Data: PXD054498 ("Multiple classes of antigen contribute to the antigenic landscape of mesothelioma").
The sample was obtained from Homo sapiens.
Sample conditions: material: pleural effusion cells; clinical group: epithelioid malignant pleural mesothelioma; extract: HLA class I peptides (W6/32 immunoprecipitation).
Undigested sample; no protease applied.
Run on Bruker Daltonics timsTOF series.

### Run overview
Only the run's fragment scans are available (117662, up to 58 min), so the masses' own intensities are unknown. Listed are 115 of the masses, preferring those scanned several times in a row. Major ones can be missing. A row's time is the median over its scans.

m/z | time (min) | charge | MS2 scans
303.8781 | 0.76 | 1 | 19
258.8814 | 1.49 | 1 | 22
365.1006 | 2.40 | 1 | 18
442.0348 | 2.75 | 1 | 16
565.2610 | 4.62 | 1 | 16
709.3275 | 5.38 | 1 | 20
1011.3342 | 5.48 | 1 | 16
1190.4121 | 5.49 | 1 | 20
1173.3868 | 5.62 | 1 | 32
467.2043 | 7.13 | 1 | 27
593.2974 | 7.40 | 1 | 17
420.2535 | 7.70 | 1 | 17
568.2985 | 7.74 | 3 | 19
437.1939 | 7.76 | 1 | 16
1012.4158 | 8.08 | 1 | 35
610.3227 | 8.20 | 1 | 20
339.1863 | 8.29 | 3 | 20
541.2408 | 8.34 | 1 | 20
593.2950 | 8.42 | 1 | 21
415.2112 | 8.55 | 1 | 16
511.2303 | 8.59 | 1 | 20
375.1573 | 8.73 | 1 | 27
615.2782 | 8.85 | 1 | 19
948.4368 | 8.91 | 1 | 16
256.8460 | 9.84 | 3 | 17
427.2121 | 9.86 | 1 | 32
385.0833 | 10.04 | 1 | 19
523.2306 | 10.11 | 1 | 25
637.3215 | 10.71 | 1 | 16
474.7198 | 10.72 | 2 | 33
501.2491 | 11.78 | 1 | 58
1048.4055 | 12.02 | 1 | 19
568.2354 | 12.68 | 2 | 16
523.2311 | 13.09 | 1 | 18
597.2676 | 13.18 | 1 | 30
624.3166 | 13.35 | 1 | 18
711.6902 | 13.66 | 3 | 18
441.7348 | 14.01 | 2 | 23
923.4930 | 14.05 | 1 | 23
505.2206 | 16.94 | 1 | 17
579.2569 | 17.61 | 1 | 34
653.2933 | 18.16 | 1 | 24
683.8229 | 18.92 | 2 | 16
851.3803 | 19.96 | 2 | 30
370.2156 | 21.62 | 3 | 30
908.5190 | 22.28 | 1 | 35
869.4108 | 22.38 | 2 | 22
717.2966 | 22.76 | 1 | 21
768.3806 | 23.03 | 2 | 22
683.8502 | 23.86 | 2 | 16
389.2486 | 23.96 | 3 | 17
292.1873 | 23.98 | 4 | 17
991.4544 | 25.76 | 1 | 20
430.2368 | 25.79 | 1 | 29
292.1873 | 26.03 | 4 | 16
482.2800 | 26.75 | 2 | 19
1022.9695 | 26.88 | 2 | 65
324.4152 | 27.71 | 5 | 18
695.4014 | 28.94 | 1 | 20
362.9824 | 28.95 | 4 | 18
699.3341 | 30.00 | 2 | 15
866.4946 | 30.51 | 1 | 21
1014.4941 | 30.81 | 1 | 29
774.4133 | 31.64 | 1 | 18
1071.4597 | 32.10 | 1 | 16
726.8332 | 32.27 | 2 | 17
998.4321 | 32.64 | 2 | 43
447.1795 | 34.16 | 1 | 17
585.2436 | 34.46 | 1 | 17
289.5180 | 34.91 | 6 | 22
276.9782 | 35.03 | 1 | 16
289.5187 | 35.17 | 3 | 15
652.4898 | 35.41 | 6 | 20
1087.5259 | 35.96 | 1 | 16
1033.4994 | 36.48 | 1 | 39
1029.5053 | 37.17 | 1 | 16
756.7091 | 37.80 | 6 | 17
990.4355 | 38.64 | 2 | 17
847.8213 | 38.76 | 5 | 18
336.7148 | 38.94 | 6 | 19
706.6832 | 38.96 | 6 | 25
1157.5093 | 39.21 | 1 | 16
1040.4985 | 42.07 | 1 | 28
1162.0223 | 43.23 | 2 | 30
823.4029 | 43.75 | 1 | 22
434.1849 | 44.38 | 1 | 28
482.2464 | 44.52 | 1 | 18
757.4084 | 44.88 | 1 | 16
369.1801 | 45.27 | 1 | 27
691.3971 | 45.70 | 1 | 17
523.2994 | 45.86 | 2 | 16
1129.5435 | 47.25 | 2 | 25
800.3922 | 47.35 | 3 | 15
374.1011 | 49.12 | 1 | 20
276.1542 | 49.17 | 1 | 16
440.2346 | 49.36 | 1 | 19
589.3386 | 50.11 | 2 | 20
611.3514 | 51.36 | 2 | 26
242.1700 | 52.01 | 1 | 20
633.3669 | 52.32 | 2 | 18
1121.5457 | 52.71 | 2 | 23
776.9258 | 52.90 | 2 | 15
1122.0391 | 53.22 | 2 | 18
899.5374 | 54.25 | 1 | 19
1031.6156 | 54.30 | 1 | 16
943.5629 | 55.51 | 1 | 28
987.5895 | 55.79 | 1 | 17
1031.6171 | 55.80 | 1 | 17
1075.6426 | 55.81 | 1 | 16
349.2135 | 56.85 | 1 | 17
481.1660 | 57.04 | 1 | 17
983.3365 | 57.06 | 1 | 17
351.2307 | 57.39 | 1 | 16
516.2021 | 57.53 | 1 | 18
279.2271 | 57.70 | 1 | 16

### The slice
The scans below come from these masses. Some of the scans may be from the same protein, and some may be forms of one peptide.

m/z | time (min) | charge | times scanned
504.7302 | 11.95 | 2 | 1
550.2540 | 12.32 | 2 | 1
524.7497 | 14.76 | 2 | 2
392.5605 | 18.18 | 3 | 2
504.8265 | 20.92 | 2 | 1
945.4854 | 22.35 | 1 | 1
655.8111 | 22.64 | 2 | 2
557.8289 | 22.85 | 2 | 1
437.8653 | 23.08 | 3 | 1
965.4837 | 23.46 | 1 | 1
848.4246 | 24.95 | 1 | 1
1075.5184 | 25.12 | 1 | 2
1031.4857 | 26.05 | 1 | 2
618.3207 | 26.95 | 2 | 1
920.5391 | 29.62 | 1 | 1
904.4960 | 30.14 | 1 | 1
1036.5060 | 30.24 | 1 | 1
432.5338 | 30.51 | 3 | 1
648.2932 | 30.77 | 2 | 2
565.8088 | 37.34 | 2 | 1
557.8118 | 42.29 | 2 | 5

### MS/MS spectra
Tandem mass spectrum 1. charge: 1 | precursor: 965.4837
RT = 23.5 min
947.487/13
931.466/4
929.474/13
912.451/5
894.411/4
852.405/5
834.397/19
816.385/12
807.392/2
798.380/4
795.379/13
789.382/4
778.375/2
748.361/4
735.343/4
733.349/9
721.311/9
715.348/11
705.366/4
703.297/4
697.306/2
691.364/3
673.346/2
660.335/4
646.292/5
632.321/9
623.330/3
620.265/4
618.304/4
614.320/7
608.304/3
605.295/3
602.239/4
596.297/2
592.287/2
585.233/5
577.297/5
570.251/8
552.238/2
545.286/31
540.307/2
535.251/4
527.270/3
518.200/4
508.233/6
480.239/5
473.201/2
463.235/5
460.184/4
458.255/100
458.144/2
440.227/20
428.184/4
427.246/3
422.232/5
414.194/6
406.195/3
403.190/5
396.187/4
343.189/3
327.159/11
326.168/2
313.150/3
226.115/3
Explained peaks:
458.255 y4
545.286 y5
632.321 y6
795.379 y7
852.405 y8
508.233 b5
605.295 b6
733.349 b7
834.397 b8
527.270 y5-18
614.320 y6-18
778.375 y7-17
403.190 b4-18
715.348 b7-18
816.385 b8-18
480.239 a5
577.297 a6
947.487 parent-18
226.115 internal PQ
313.150 internal SPQ
327.159 internal PQT
414.194 internal SPQT
Proposed sequence: IGYSSPQTL, probability 0.99

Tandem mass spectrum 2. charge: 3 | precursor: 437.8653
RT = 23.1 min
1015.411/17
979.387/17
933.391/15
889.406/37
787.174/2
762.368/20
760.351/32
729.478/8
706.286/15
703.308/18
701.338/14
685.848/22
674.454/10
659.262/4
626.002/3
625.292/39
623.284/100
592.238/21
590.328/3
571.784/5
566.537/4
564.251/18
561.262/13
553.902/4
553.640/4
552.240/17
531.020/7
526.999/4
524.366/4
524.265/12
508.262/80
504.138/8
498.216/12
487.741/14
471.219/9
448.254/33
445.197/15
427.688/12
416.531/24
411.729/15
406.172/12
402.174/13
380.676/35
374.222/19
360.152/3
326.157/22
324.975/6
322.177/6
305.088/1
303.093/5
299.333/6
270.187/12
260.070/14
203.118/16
Explained peaks:
508.262 y3
623.284 y4
760.351 y5
380.676 y5(2+)
889.406 y6
445.197 y6(2+)
592.238 y8(2+)
552.240 b4
406.172 b3-17
933.391 b7-18
416.531 parent-64(3+)
Proposed sequence: KM[Oxidation]FEHDFRW, probability 0.98

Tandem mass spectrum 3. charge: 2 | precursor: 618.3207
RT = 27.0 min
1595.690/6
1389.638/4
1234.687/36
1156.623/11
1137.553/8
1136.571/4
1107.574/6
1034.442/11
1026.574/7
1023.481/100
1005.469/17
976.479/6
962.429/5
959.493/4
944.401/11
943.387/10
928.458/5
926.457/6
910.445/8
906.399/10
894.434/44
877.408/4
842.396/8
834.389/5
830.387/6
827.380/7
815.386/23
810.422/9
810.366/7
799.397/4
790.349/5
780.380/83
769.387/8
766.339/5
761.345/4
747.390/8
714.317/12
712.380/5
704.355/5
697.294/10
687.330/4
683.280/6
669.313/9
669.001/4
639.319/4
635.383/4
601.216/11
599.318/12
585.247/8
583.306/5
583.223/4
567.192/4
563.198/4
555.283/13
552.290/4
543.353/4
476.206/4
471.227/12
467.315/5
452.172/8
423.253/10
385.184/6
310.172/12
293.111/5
Explained peaks:
310.172 y2
423.253 y3
780.380 y6
894.434 y7
1023.481 y8
1136.571 y9
926.457 b8
877.408 y7-17
1005.469 y8-18
471.227 internal PEML
599.318 internal PEMLK
Proposed sequence: VIENPEMLKY, probability 0.99

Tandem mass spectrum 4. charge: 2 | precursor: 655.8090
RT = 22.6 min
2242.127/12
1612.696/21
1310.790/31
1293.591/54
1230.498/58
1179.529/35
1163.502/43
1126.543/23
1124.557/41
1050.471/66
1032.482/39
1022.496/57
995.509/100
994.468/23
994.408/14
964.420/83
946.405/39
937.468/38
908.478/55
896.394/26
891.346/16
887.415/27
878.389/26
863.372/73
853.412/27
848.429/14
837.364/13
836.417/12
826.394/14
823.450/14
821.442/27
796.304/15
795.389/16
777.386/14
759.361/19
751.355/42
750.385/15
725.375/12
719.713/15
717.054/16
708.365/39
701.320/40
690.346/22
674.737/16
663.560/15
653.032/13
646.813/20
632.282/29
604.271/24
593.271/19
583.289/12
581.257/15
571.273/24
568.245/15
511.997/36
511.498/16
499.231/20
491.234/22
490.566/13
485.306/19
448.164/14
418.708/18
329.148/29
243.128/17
Explained peaks:
708.365 y5
821.442 y6
908.478 y7
995.509 y8
1124.557 y9
759.361 b7
887.415 b8
1050.471 b9
1179.529 b10
243.128 y2-18
690.346 y5-18
1032.482 b9-18
581.257 b10-18(2+)
1022.496 a9
646.813 parent-18(2+)
Proposed sequence: GEESSIRQYEL, probability 0.99

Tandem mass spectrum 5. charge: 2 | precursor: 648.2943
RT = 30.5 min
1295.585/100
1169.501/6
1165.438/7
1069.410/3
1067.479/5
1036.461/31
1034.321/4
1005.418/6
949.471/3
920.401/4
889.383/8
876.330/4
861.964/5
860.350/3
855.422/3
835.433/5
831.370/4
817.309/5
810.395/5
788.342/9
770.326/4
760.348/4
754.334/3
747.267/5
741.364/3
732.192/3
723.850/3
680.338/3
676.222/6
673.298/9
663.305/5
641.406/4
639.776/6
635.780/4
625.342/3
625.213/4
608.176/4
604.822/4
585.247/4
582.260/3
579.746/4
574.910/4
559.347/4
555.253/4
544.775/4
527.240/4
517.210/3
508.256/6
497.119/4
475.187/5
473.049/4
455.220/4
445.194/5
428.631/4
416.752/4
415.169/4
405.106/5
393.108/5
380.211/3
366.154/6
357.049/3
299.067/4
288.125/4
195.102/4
Against scan 2, the neutral mass is about 16.00 Da lighter. Shared peaks include that scan's y3, y5 and y6(2+).
Explained peaks:
508.256 y3
760.348 y5
889.383 y6
445.194 y6(2+)
1036.461 y7
673.298 b5
788.342 b6
770.326 b6-18
639.776 parent-17(2+)
1295.585 parent
Proposed sequence: KMFEHDFRW, probability 0.99

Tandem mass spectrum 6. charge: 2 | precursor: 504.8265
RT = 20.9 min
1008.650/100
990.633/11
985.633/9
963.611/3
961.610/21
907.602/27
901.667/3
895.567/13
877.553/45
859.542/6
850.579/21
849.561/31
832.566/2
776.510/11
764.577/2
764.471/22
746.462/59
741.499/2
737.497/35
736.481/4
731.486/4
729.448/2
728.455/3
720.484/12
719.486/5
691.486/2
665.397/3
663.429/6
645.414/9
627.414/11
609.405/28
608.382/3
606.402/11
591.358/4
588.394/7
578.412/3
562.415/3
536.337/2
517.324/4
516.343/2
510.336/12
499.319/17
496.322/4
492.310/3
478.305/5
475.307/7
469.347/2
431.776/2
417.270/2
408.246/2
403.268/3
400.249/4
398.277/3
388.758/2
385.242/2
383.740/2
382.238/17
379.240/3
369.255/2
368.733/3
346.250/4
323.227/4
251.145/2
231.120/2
Explained peaks:
382.238 y3
510.336 y4
609.405 y5
737.497 y6
369.255 y6(2+)
850.579 y7
907.602 y8
400.249 b4
499.319 b5
627.414 b6
764.471 b7
877.553 b8
746.462 b7-18
859.542 b8-18
736.481 a7
849.561 a8
1008.650 parent
251.145 internal HL
379.240 internal KHL
398.277 internal GLKV
469.347 internal LKVK
478.305 internal VKHL
Proposed sequence: TGLKVKHLL, probability 0.99

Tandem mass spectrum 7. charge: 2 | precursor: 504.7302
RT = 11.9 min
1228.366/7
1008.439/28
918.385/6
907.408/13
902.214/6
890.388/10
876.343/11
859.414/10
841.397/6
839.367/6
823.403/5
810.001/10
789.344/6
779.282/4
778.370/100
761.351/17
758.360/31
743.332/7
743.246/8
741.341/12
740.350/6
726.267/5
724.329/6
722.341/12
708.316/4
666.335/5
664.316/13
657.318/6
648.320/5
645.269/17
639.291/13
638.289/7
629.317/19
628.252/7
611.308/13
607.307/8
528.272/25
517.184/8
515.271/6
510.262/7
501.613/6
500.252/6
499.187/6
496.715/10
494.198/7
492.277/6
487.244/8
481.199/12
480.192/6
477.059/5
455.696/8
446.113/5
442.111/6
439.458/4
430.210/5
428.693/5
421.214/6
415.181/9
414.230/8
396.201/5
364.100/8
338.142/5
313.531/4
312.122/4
Explained peaks:
492.277 y4
607.307 y5
664.316 y6
778.370 y7
907.408 y8
517.184 b5
645.269 b6
758.360 b7
859.414 b8
430.210 b8(2+)
761.351 y7-17
890.388 y8-17
499.187 b5-18
628.252 b6-17
740.350 b7-18
741.341 b7-17
841.397 b8-18
421.214 b8-18(2+)
414.230 internal GDKI
Proposed sequence: TENGDKITM, probability 0.99

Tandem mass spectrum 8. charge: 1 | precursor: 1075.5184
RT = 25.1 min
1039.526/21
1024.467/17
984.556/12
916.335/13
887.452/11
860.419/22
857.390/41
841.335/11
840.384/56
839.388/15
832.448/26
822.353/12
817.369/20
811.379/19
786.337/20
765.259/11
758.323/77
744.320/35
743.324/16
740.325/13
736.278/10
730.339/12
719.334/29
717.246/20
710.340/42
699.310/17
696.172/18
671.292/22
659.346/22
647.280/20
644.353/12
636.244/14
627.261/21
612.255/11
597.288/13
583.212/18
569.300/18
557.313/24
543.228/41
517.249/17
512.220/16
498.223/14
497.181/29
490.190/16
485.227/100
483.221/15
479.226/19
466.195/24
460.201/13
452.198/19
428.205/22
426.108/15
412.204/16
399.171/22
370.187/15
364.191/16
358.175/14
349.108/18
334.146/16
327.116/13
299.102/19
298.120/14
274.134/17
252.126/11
Explained peaks:
719.334 y7
832.448 y8
485.227 b4
671.292 b6
758.323 b7
857.390 b8
740.325 b7-18
839.388 b8-18
730.339 a7
274.134 internal SVS
428.205 internal EIQG
Proposed sequence: NEIQGESVSL, probability 0.99

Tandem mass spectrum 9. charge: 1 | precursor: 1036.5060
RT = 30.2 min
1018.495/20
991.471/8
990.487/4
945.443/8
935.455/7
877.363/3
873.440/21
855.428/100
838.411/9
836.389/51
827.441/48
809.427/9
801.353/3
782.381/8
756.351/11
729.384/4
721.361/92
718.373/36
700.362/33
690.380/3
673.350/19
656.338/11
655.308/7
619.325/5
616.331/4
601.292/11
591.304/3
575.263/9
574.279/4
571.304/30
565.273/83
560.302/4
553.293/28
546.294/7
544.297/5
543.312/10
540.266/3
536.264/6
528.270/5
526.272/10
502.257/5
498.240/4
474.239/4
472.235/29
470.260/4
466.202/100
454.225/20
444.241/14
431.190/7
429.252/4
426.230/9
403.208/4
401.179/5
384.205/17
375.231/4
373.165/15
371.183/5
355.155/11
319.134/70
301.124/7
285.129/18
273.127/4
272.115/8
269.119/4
Explained peaks:
319.134 y2
466.202 y3
565.273 y4
721.361 y6
836.389 y7
935.455 y8
373.165 b4
472.235 b5
571.304 b6
718.373 b7
855.428 b8
301.124 y2-18
355.155 b4-18
454.225 b5-18
553.293 b6-18
700.362 b7-18
444.241 a5
543.312 a6
690.380 a7
827.441 a8
1018.495 parent-18
285.129 internal FH
384.205 internal VFH
Proposed sequence: TVDGVVFHY, probability 0.99

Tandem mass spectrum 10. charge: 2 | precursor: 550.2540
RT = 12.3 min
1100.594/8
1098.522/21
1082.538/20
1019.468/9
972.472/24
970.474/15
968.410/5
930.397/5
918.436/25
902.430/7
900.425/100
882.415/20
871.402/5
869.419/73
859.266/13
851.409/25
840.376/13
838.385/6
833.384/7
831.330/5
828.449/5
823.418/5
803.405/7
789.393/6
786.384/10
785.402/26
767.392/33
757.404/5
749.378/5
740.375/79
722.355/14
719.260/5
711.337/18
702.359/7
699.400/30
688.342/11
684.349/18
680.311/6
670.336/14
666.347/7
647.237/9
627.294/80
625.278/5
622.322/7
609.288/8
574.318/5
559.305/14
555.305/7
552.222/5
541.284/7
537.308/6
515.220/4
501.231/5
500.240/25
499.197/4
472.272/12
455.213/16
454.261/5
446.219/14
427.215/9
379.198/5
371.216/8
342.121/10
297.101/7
Explained peaks:
297.101 y2
499.197 y4
627.294 y5
740.375 y6
869.419 y7
970.474 y8
702.359 b6
803.405 b7
918.436 b8
609.288 y5-18
722.355 y6-18
851.409 y7-18
342.121 b3-18
455.213 b4-18
684.349 b6-18
785.402 b7-18
786.384 b7-17
900.425 b8-18
446.219 internal KTTD
472.272 internal TELK
Proposed sequence: ETELKTTDY, probability 0.99

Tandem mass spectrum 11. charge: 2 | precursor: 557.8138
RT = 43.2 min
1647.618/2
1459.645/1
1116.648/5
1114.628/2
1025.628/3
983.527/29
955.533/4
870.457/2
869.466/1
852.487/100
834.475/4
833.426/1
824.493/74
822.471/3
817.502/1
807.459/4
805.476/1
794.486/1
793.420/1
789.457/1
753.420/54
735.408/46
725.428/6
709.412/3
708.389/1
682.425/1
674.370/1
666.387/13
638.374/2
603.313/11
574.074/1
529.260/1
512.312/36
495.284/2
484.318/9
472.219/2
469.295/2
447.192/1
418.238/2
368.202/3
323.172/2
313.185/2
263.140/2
Explained peaks:
263.140 y2
603.313 y6
512.312 b4
666.387 b6
753.420 b7
852.487 b8
983.527 b9
495.284 b4-17
735.408 b7-18
834.475 b8-18
418.238 b8-17(2+)
484.318 a4
725.428 a7
824.493 a8
955.533 a9
1114.628 parent
472.219 internal PGSVM
Proposed sequence: RELLPGSVML, probability 0.99

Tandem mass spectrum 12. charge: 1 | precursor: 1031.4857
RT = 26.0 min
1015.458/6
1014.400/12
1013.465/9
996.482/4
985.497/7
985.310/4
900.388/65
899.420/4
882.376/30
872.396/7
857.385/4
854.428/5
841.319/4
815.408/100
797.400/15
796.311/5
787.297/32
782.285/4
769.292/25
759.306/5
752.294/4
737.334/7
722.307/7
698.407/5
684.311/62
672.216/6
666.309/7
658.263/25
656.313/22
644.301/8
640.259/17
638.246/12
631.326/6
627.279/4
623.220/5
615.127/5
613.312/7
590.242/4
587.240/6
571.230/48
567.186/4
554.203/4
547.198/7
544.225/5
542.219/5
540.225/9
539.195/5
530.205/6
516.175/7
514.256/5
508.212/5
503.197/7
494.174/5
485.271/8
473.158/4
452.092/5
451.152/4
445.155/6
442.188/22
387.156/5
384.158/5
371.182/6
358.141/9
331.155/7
Explained peaks:
631.326 y5
815.408 y7
530.205 b5
658.263 b6
787.297 b7
900.388 b8
613.312 y5-18
797.400 y7-18
640.259 b6-18
769.292 b7-18
882.376 b8-18
759.306 a7
872.396 a8
1013.465 parent-18
442.188 internal PSEQ
571.230 internal PSEQE
684.311 internal PSEQEL
Proposed sequence: SEPSEQELL, probability 0.99

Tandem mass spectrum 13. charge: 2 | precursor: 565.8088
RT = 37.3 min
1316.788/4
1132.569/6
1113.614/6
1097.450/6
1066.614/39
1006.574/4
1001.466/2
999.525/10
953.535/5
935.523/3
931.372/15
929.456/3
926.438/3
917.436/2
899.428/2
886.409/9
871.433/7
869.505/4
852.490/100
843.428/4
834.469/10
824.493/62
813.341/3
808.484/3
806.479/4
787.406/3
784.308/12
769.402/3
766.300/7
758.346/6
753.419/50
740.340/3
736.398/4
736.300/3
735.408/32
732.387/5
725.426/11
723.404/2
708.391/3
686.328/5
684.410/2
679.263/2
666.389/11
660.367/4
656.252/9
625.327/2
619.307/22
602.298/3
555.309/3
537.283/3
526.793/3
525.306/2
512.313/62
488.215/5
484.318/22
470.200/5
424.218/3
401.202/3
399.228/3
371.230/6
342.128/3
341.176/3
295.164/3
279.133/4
Against scan 11, the neutral mass is about 15.99 Da heavier. Shared peaks include scan 11's b4, b6, b7 and b8. Moved by the same mass: that scan's b9 to 999.525, y2 to 279.133, y6 to 619.307.
Explained peaks:
279.133 y2
619.307 y6
732.387 y7
399.228 b3
512.313 b4
666.389 b6
753.419 b7
852.490 b8
999.525 b9
555.309 y6-64
735.408 b7-18
736.398 b7-17
834.469 b8-18
935.523 b9-64
371.230 a3
484.318 a4
725.426 a7
824.493 a8
341.176 internal PGSV
488.215 internal PGSVM[Oxidation]
Proposed sequence: RELLPGSVM[Oxidation]L, probability 0.99

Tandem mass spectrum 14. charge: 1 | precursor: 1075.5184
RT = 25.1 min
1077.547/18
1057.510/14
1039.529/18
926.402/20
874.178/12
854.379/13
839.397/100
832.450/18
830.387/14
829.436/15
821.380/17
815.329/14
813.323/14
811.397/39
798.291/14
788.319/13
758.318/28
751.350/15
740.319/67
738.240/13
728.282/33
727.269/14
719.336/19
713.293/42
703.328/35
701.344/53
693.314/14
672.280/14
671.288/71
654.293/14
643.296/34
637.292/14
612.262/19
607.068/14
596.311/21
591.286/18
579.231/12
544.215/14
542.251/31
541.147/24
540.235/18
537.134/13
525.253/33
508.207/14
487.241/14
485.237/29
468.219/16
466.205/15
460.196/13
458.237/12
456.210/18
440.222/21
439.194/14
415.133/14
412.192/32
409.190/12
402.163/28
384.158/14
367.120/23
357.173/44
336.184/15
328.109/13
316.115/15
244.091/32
The same precursor as scan 8 and at about the same time. Shared peaks include scan 8's b4, b6, b7, y7 and y8.
Explained peaks:
591.286 y6
719.336 y7
832.450 y8
244.091 b2
357.173 b3
485.237 b4
542.251 b5
671.288 b6
758.318 b7
701.344 y7-18
654.293 b6-17
740.319 b7-18
839.397 b8-18
926.402 b9-18
643.296 a6
1057.510 parent-18
402.163 internal QGES
672.280 b6+i
Proposed sequence: NEIQGESVSL, probability 0.99

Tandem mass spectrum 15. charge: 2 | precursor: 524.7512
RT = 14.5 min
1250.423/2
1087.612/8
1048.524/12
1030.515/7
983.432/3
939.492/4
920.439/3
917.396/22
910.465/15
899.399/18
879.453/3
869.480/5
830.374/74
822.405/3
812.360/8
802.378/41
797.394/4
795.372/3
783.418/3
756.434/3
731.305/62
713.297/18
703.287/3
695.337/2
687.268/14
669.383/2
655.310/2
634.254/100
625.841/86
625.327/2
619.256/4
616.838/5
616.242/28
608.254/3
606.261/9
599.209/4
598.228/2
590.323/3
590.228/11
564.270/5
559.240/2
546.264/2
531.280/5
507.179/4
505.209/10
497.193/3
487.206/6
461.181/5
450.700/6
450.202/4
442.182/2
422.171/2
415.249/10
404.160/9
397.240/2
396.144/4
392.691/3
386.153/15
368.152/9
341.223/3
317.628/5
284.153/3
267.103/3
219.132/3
Explained peaks:
219.132 y2
415.249 y4
267.103 b2
404.160 b3
505.209 b4
634.254 b5
317.628 b5(2+)
731.305 b6
830.374 b7
917.396 b8
397.240 y4-18
386.153 b3-18
487.206 b4-18
616.242 b5-18
713.297 b6-18
812.360 b7-18
899.399 b8-18
450.202 b8-18(2+)
606.261 a5
802.378 a7
284.153 internal PVS
368.152 internal EHT
497.193 internal EHTE
Proposed sequence: HEHTEPVSL, probability 0.99

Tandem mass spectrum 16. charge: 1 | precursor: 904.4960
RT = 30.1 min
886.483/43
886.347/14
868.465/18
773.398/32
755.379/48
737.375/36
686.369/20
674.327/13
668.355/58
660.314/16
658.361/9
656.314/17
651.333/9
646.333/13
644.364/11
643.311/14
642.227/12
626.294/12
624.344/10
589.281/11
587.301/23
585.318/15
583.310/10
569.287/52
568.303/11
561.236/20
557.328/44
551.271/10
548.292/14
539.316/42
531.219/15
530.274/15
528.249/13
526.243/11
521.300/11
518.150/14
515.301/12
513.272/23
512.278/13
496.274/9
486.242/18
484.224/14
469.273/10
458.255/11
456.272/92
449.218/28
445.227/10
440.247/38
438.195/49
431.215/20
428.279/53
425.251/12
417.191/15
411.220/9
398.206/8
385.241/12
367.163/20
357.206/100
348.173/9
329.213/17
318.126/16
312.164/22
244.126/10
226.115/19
Explained peaks:
348.173 y3
449.218 y4
548.292 y5
244.126 b3
357.206 b4
456.272 b5
557.328 b6
686.369 b7
773.398 b8
431.215 y4-18
530.274 y5-18
539.316 b6-18
668.355 b7-18
755.379 b8-18
329.213 a4
428.279 a5
658.361 a7
886.483 parent-18
318.126 internal TES
385.241 internal TALV
417.191 internal VTES
Proposed sequence: ATALVTESI, probability 0.99

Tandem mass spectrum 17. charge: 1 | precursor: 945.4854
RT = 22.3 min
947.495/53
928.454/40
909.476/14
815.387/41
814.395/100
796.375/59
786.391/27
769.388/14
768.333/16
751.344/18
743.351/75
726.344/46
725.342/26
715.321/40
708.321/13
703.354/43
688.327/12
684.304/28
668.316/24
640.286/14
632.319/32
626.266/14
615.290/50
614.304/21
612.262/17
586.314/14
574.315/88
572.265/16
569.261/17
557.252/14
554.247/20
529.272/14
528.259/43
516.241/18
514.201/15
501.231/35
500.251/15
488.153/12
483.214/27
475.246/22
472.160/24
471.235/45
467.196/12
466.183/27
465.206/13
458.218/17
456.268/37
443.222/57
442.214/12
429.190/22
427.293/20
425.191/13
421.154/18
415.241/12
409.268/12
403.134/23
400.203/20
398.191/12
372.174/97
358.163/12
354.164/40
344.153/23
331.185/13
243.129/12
Explained peaks:
331.185 y3
475.246 y5
574.315 y6
703.354 y7
243.129 b2
372.174 b3
471.235 b4
528.259 b5
615.290 b6
743.351 b7
814.395 b8
458.218 y5-17
815.387 y8-17
725.342 b7-18
796.375 b8-18
786.391 a8
928.454 parent-17
344.153 internal GSQA
358.163 internal EEV
Proposed sequence: LEEVGSQAL, probability 0.99

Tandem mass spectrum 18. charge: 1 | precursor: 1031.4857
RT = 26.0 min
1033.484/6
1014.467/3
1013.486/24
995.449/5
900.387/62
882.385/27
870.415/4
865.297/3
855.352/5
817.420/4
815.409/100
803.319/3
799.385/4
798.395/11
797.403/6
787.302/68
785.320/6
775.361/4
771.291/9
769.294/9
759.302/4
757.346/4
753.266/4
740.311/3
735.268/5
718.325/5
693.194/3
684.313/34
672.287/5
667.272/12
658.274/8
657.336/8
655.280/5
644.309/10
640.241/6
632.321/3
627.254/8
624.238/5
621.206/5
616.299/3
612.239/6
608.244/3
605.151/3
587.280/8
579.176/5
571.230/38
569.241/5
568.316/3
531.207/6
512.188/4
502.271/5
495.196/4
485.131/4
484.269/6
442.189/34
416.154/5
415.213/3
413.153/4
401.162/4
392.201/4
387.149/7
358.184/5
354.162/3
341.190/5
The same precursor as scan 12 and at about the same time. The peaks in common include that scan's b7, b8 and y7.
Explained peaks:
815.409 y7
401.162 b4
787.302 b7
900.387 b8
484.269 y4-18
797.403 y7-18
512.188 b5-18
640.241 b6-18
769.294 b7-18
882.385 b8-18
759.302 a7
1014.467 parent-17
387.149 internal EQE
442.189 internal PSEQ
571.230 internal PSEQE
684.313 internal PSEQEL
Proposed sequence: SEPSEQELL, probability 0.99

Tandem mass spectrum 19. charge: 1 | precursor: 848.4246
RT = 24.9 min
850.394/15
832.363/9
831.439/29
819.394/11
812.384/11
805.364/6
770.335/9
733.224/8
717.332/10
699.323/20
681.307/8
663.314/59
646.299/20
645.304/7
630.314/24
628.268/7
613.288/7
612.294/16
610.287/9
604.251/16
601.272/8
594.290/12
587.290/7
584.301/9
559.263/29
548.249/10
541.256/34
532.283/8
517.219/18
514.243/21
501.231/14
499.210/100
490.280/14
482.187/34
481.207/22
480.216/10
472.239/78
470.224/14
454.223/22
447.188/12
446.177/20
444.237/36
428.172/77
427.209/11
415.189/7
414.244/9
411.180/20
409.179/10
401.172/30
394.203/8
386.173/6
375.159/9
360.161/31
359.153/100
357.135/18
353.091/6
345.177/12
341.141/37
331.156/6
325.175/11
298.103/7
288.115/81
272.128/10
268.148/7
Explained peaks:
490.280 y5
288.115 b3
359.153 b4
472.239 b5
559.263 b6
630.314 b7
717.332 b8
341.141 b4-18
454.223 b5-18
541.256 b6-18
612.294 b7-18
699.323 b8-18
331.156 a4
444.237 a5
360.161 b4+i
613.288 b7-18+i
Proposed sequence: SEAAISASL, probability 0.90

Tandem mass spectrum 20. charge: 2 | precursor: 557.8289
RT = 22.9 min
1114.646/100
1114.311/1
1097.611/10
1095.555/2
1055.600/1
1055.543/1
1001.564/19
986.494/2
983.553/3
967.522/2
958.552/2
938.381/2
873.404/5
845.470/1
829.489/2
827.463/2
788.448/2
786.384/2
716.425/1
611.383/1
Explained peaks:
716.425 y6
958.552 y8
611.383 b5
827.463 b7
983.553 b8
1114.646 parent
Proposed sequence: REIVISERL, probability 0.90

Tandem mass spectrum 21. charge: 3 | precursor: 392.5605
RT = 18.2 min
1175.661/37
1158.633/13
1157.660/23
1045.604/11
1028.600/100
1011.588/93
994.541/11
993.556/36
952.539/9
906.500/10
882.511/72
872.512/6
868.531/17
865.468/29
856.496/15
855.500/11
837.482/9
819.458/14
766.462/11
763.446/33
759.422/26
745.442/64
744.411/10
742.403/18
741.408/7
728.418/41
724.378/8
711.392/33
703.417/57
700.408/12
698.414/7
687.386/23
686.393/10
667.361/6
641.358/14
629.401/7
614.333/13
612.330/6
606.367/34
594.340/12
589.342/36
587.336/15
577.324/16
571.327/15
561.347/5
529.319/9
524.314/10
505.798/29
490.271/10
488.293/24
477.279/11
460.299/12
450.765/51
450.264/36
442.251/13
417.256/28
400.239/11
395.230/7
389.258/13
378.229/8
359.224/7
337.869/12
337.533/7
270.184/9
Explained peaks:
587.336 y4
759.422 y6
906.500 y7
270.184 b2
417.256 b3
488.293 b4
589.342 b5
745.442 b6
882.511 b7
505.798 b8(2+)
741.408 y6-18
742.403 y6-17
400.239 b3-17
571.327 b5-18
728.418 b6-17
865.468 b7-17
993.556 b8-17
389.258 a3
460.299 a4
561.347 a5
1175.661 parent
Proposed sequence: RLFATRHKF, probability 0.99

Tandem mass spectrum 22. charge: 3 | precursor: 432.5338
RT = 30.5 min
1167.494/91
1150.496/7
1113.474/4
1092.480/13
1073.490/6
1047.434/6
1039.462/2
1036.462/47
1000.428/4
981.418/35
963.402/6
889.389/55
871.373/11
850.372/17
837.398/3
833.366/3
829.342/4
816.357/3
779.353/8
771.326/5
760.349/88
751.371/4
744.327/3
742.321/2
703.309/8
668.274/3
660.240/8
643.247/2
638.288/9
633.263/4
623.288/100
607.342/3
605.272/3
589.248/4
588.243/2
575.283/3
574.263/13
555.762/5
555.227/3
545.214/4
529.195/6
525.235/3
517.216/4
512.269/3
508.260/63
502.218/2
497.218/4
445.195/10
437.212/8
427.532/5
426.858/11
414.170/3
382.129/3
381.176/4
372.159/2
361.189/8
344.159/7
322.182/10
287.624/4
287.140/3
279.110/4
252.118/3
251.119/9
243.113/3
The same neutral mass as scan 5, in a different charge state and at about the same time. The peaks in common include scan 5's y3, y5, y6, y6(2+) and y7.
Explained peaks:
361.189 y2
508.260 y3
623.288 y4
760.349 y5
889.389 y6
445.195 y6(2+)
1036.462 y7
1167.494 y8
344.159 y2-17
605.272 y4-18
742.321 y5-18
372.159 y5-17(2+)
871.373 y6-18
1150.496 y8-17
243.113 b2-17
771.326 b6-17
1073.490 b8-18
426.858 parent-17(3+)
251.119 internal MF-28
279.110 internal MF
382.129 internal EHD
414.170 internal FEH
529.195 internal FEHD
545.214 internal MFEH
252.118 internal MF-28+i
Proposed sequence: KMFEHDFRW, probability 0.99

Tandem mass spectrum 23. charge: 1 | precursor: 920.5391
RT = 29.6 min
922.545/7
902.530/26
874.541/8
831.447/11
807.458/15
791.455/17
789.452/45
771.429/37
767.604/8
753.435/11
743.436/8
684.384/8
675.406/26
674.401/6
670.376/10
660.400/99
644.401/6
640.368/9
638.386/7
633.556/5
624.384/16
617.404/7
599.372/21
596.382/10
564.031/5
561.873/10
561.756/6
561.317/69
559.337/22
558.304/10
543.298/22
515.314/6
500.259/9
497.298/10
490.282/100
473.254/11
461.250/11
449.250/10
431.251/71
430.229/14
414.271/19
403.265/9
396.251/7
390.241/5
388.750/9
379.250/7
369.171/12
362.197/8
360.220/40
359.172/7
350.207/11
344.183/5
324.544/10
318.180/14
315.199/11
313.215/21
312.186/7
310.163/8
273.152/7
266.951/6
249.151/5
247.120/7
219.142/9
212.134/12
Explained peaks:
362.197 y3
490.282 y4
561.317 y5
674.401 y6
360.220 b3
431.251 b4
559.337 b5
660.400 b6
789.452 b7
344.183 y3-18
473.254 y4-17
543.298 y5-18
771.429 b7-18
219.142 a2
403.265 a4
902.530 parent-18
313.215 internal IAK
414.271 internal IAKT
430.229 internal AKTE
Proposed sequence: FVIAKTEL, probability 0.95

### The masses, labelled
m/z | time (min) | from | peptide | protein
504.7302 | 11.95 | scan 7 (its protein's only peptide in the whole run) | TENGDKITM | ELF2 (rests on one peptide)
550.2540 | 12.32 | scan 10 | ETELKTTDY | VCAN
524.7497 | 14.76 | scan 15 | HEHTEPVSL | VCAN
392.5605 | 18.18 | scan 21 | RLFATRHKF | PTPN14
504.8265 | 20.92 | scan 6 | TGLKVKHLL | PTPN14
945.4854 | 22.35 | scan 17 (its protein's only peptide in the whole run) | LEEVGSQAL | UQCRC2 (rests on one peptide)
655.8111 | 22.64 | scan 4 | GEESSIRQYEL | POR
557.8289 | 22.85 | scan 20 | REIVISERL | VCAN
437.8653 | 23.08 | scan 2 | KM[Oxidation]FEHDFRW | VCAN
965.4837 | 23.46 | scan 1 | IGYSSPQTL | ACSL3
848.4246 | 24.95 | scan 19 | SEAAISASL | ACSL3
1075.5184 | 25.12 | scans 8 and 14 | NEIQGESVSL | EP300
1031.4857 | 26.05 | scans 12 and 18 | SEPSEQELL | POR
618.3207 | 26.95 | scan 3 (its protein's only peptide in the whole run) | VIENPEMLKY | HIRA (rests on one peptide)
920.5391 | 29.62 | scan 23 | FVIAKTEL | VCAN
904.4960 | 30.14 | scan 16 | ATALVTESI | VCAN
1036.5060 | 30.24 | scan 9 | TVDGVVFHY | VCAN
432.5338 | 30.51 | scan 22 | KMFEHDFRW | VCAN
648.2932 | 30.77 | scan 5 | KMFEHDFRW | VCAN
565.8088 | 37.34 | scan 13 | RELLPGSVM[Oxidation]L | IFI35
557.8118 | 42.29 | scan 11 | RELLPGSVML | IFI35

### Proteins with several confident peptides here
- Scans 1 and 19: 2 peptides of Fatty acid CoA ligase Acsl3 (ACSL3, O95573). These scans cover residues 349-357 and 663-671 of its 720 residues.
- Scans 2, 5, 9, 10, 15, 16, 20, 22 and 23: 7 peptides of Versican core protein (VCAN, P13611). These scans cover residues 146-154, 1454-1461, 1534-1542, 1904-1912, 2147-2155, 2208-2216 and 3231-3239 of its 3396 residues.
- Scans 4, 12 and 18: 2 peptides of NADPH--cytochrome P450 reductase (POR, P16435). These scans cover residues 237-247 and 394-402 of its 677 residues.
- Scans 6 and 21: 2 peptides of Tyrosine-protein phosphatase non-receptor type 14 (PTPN14, Q15678). These scans cover residues 293-301 and 1054-1062 of its 1187 residues.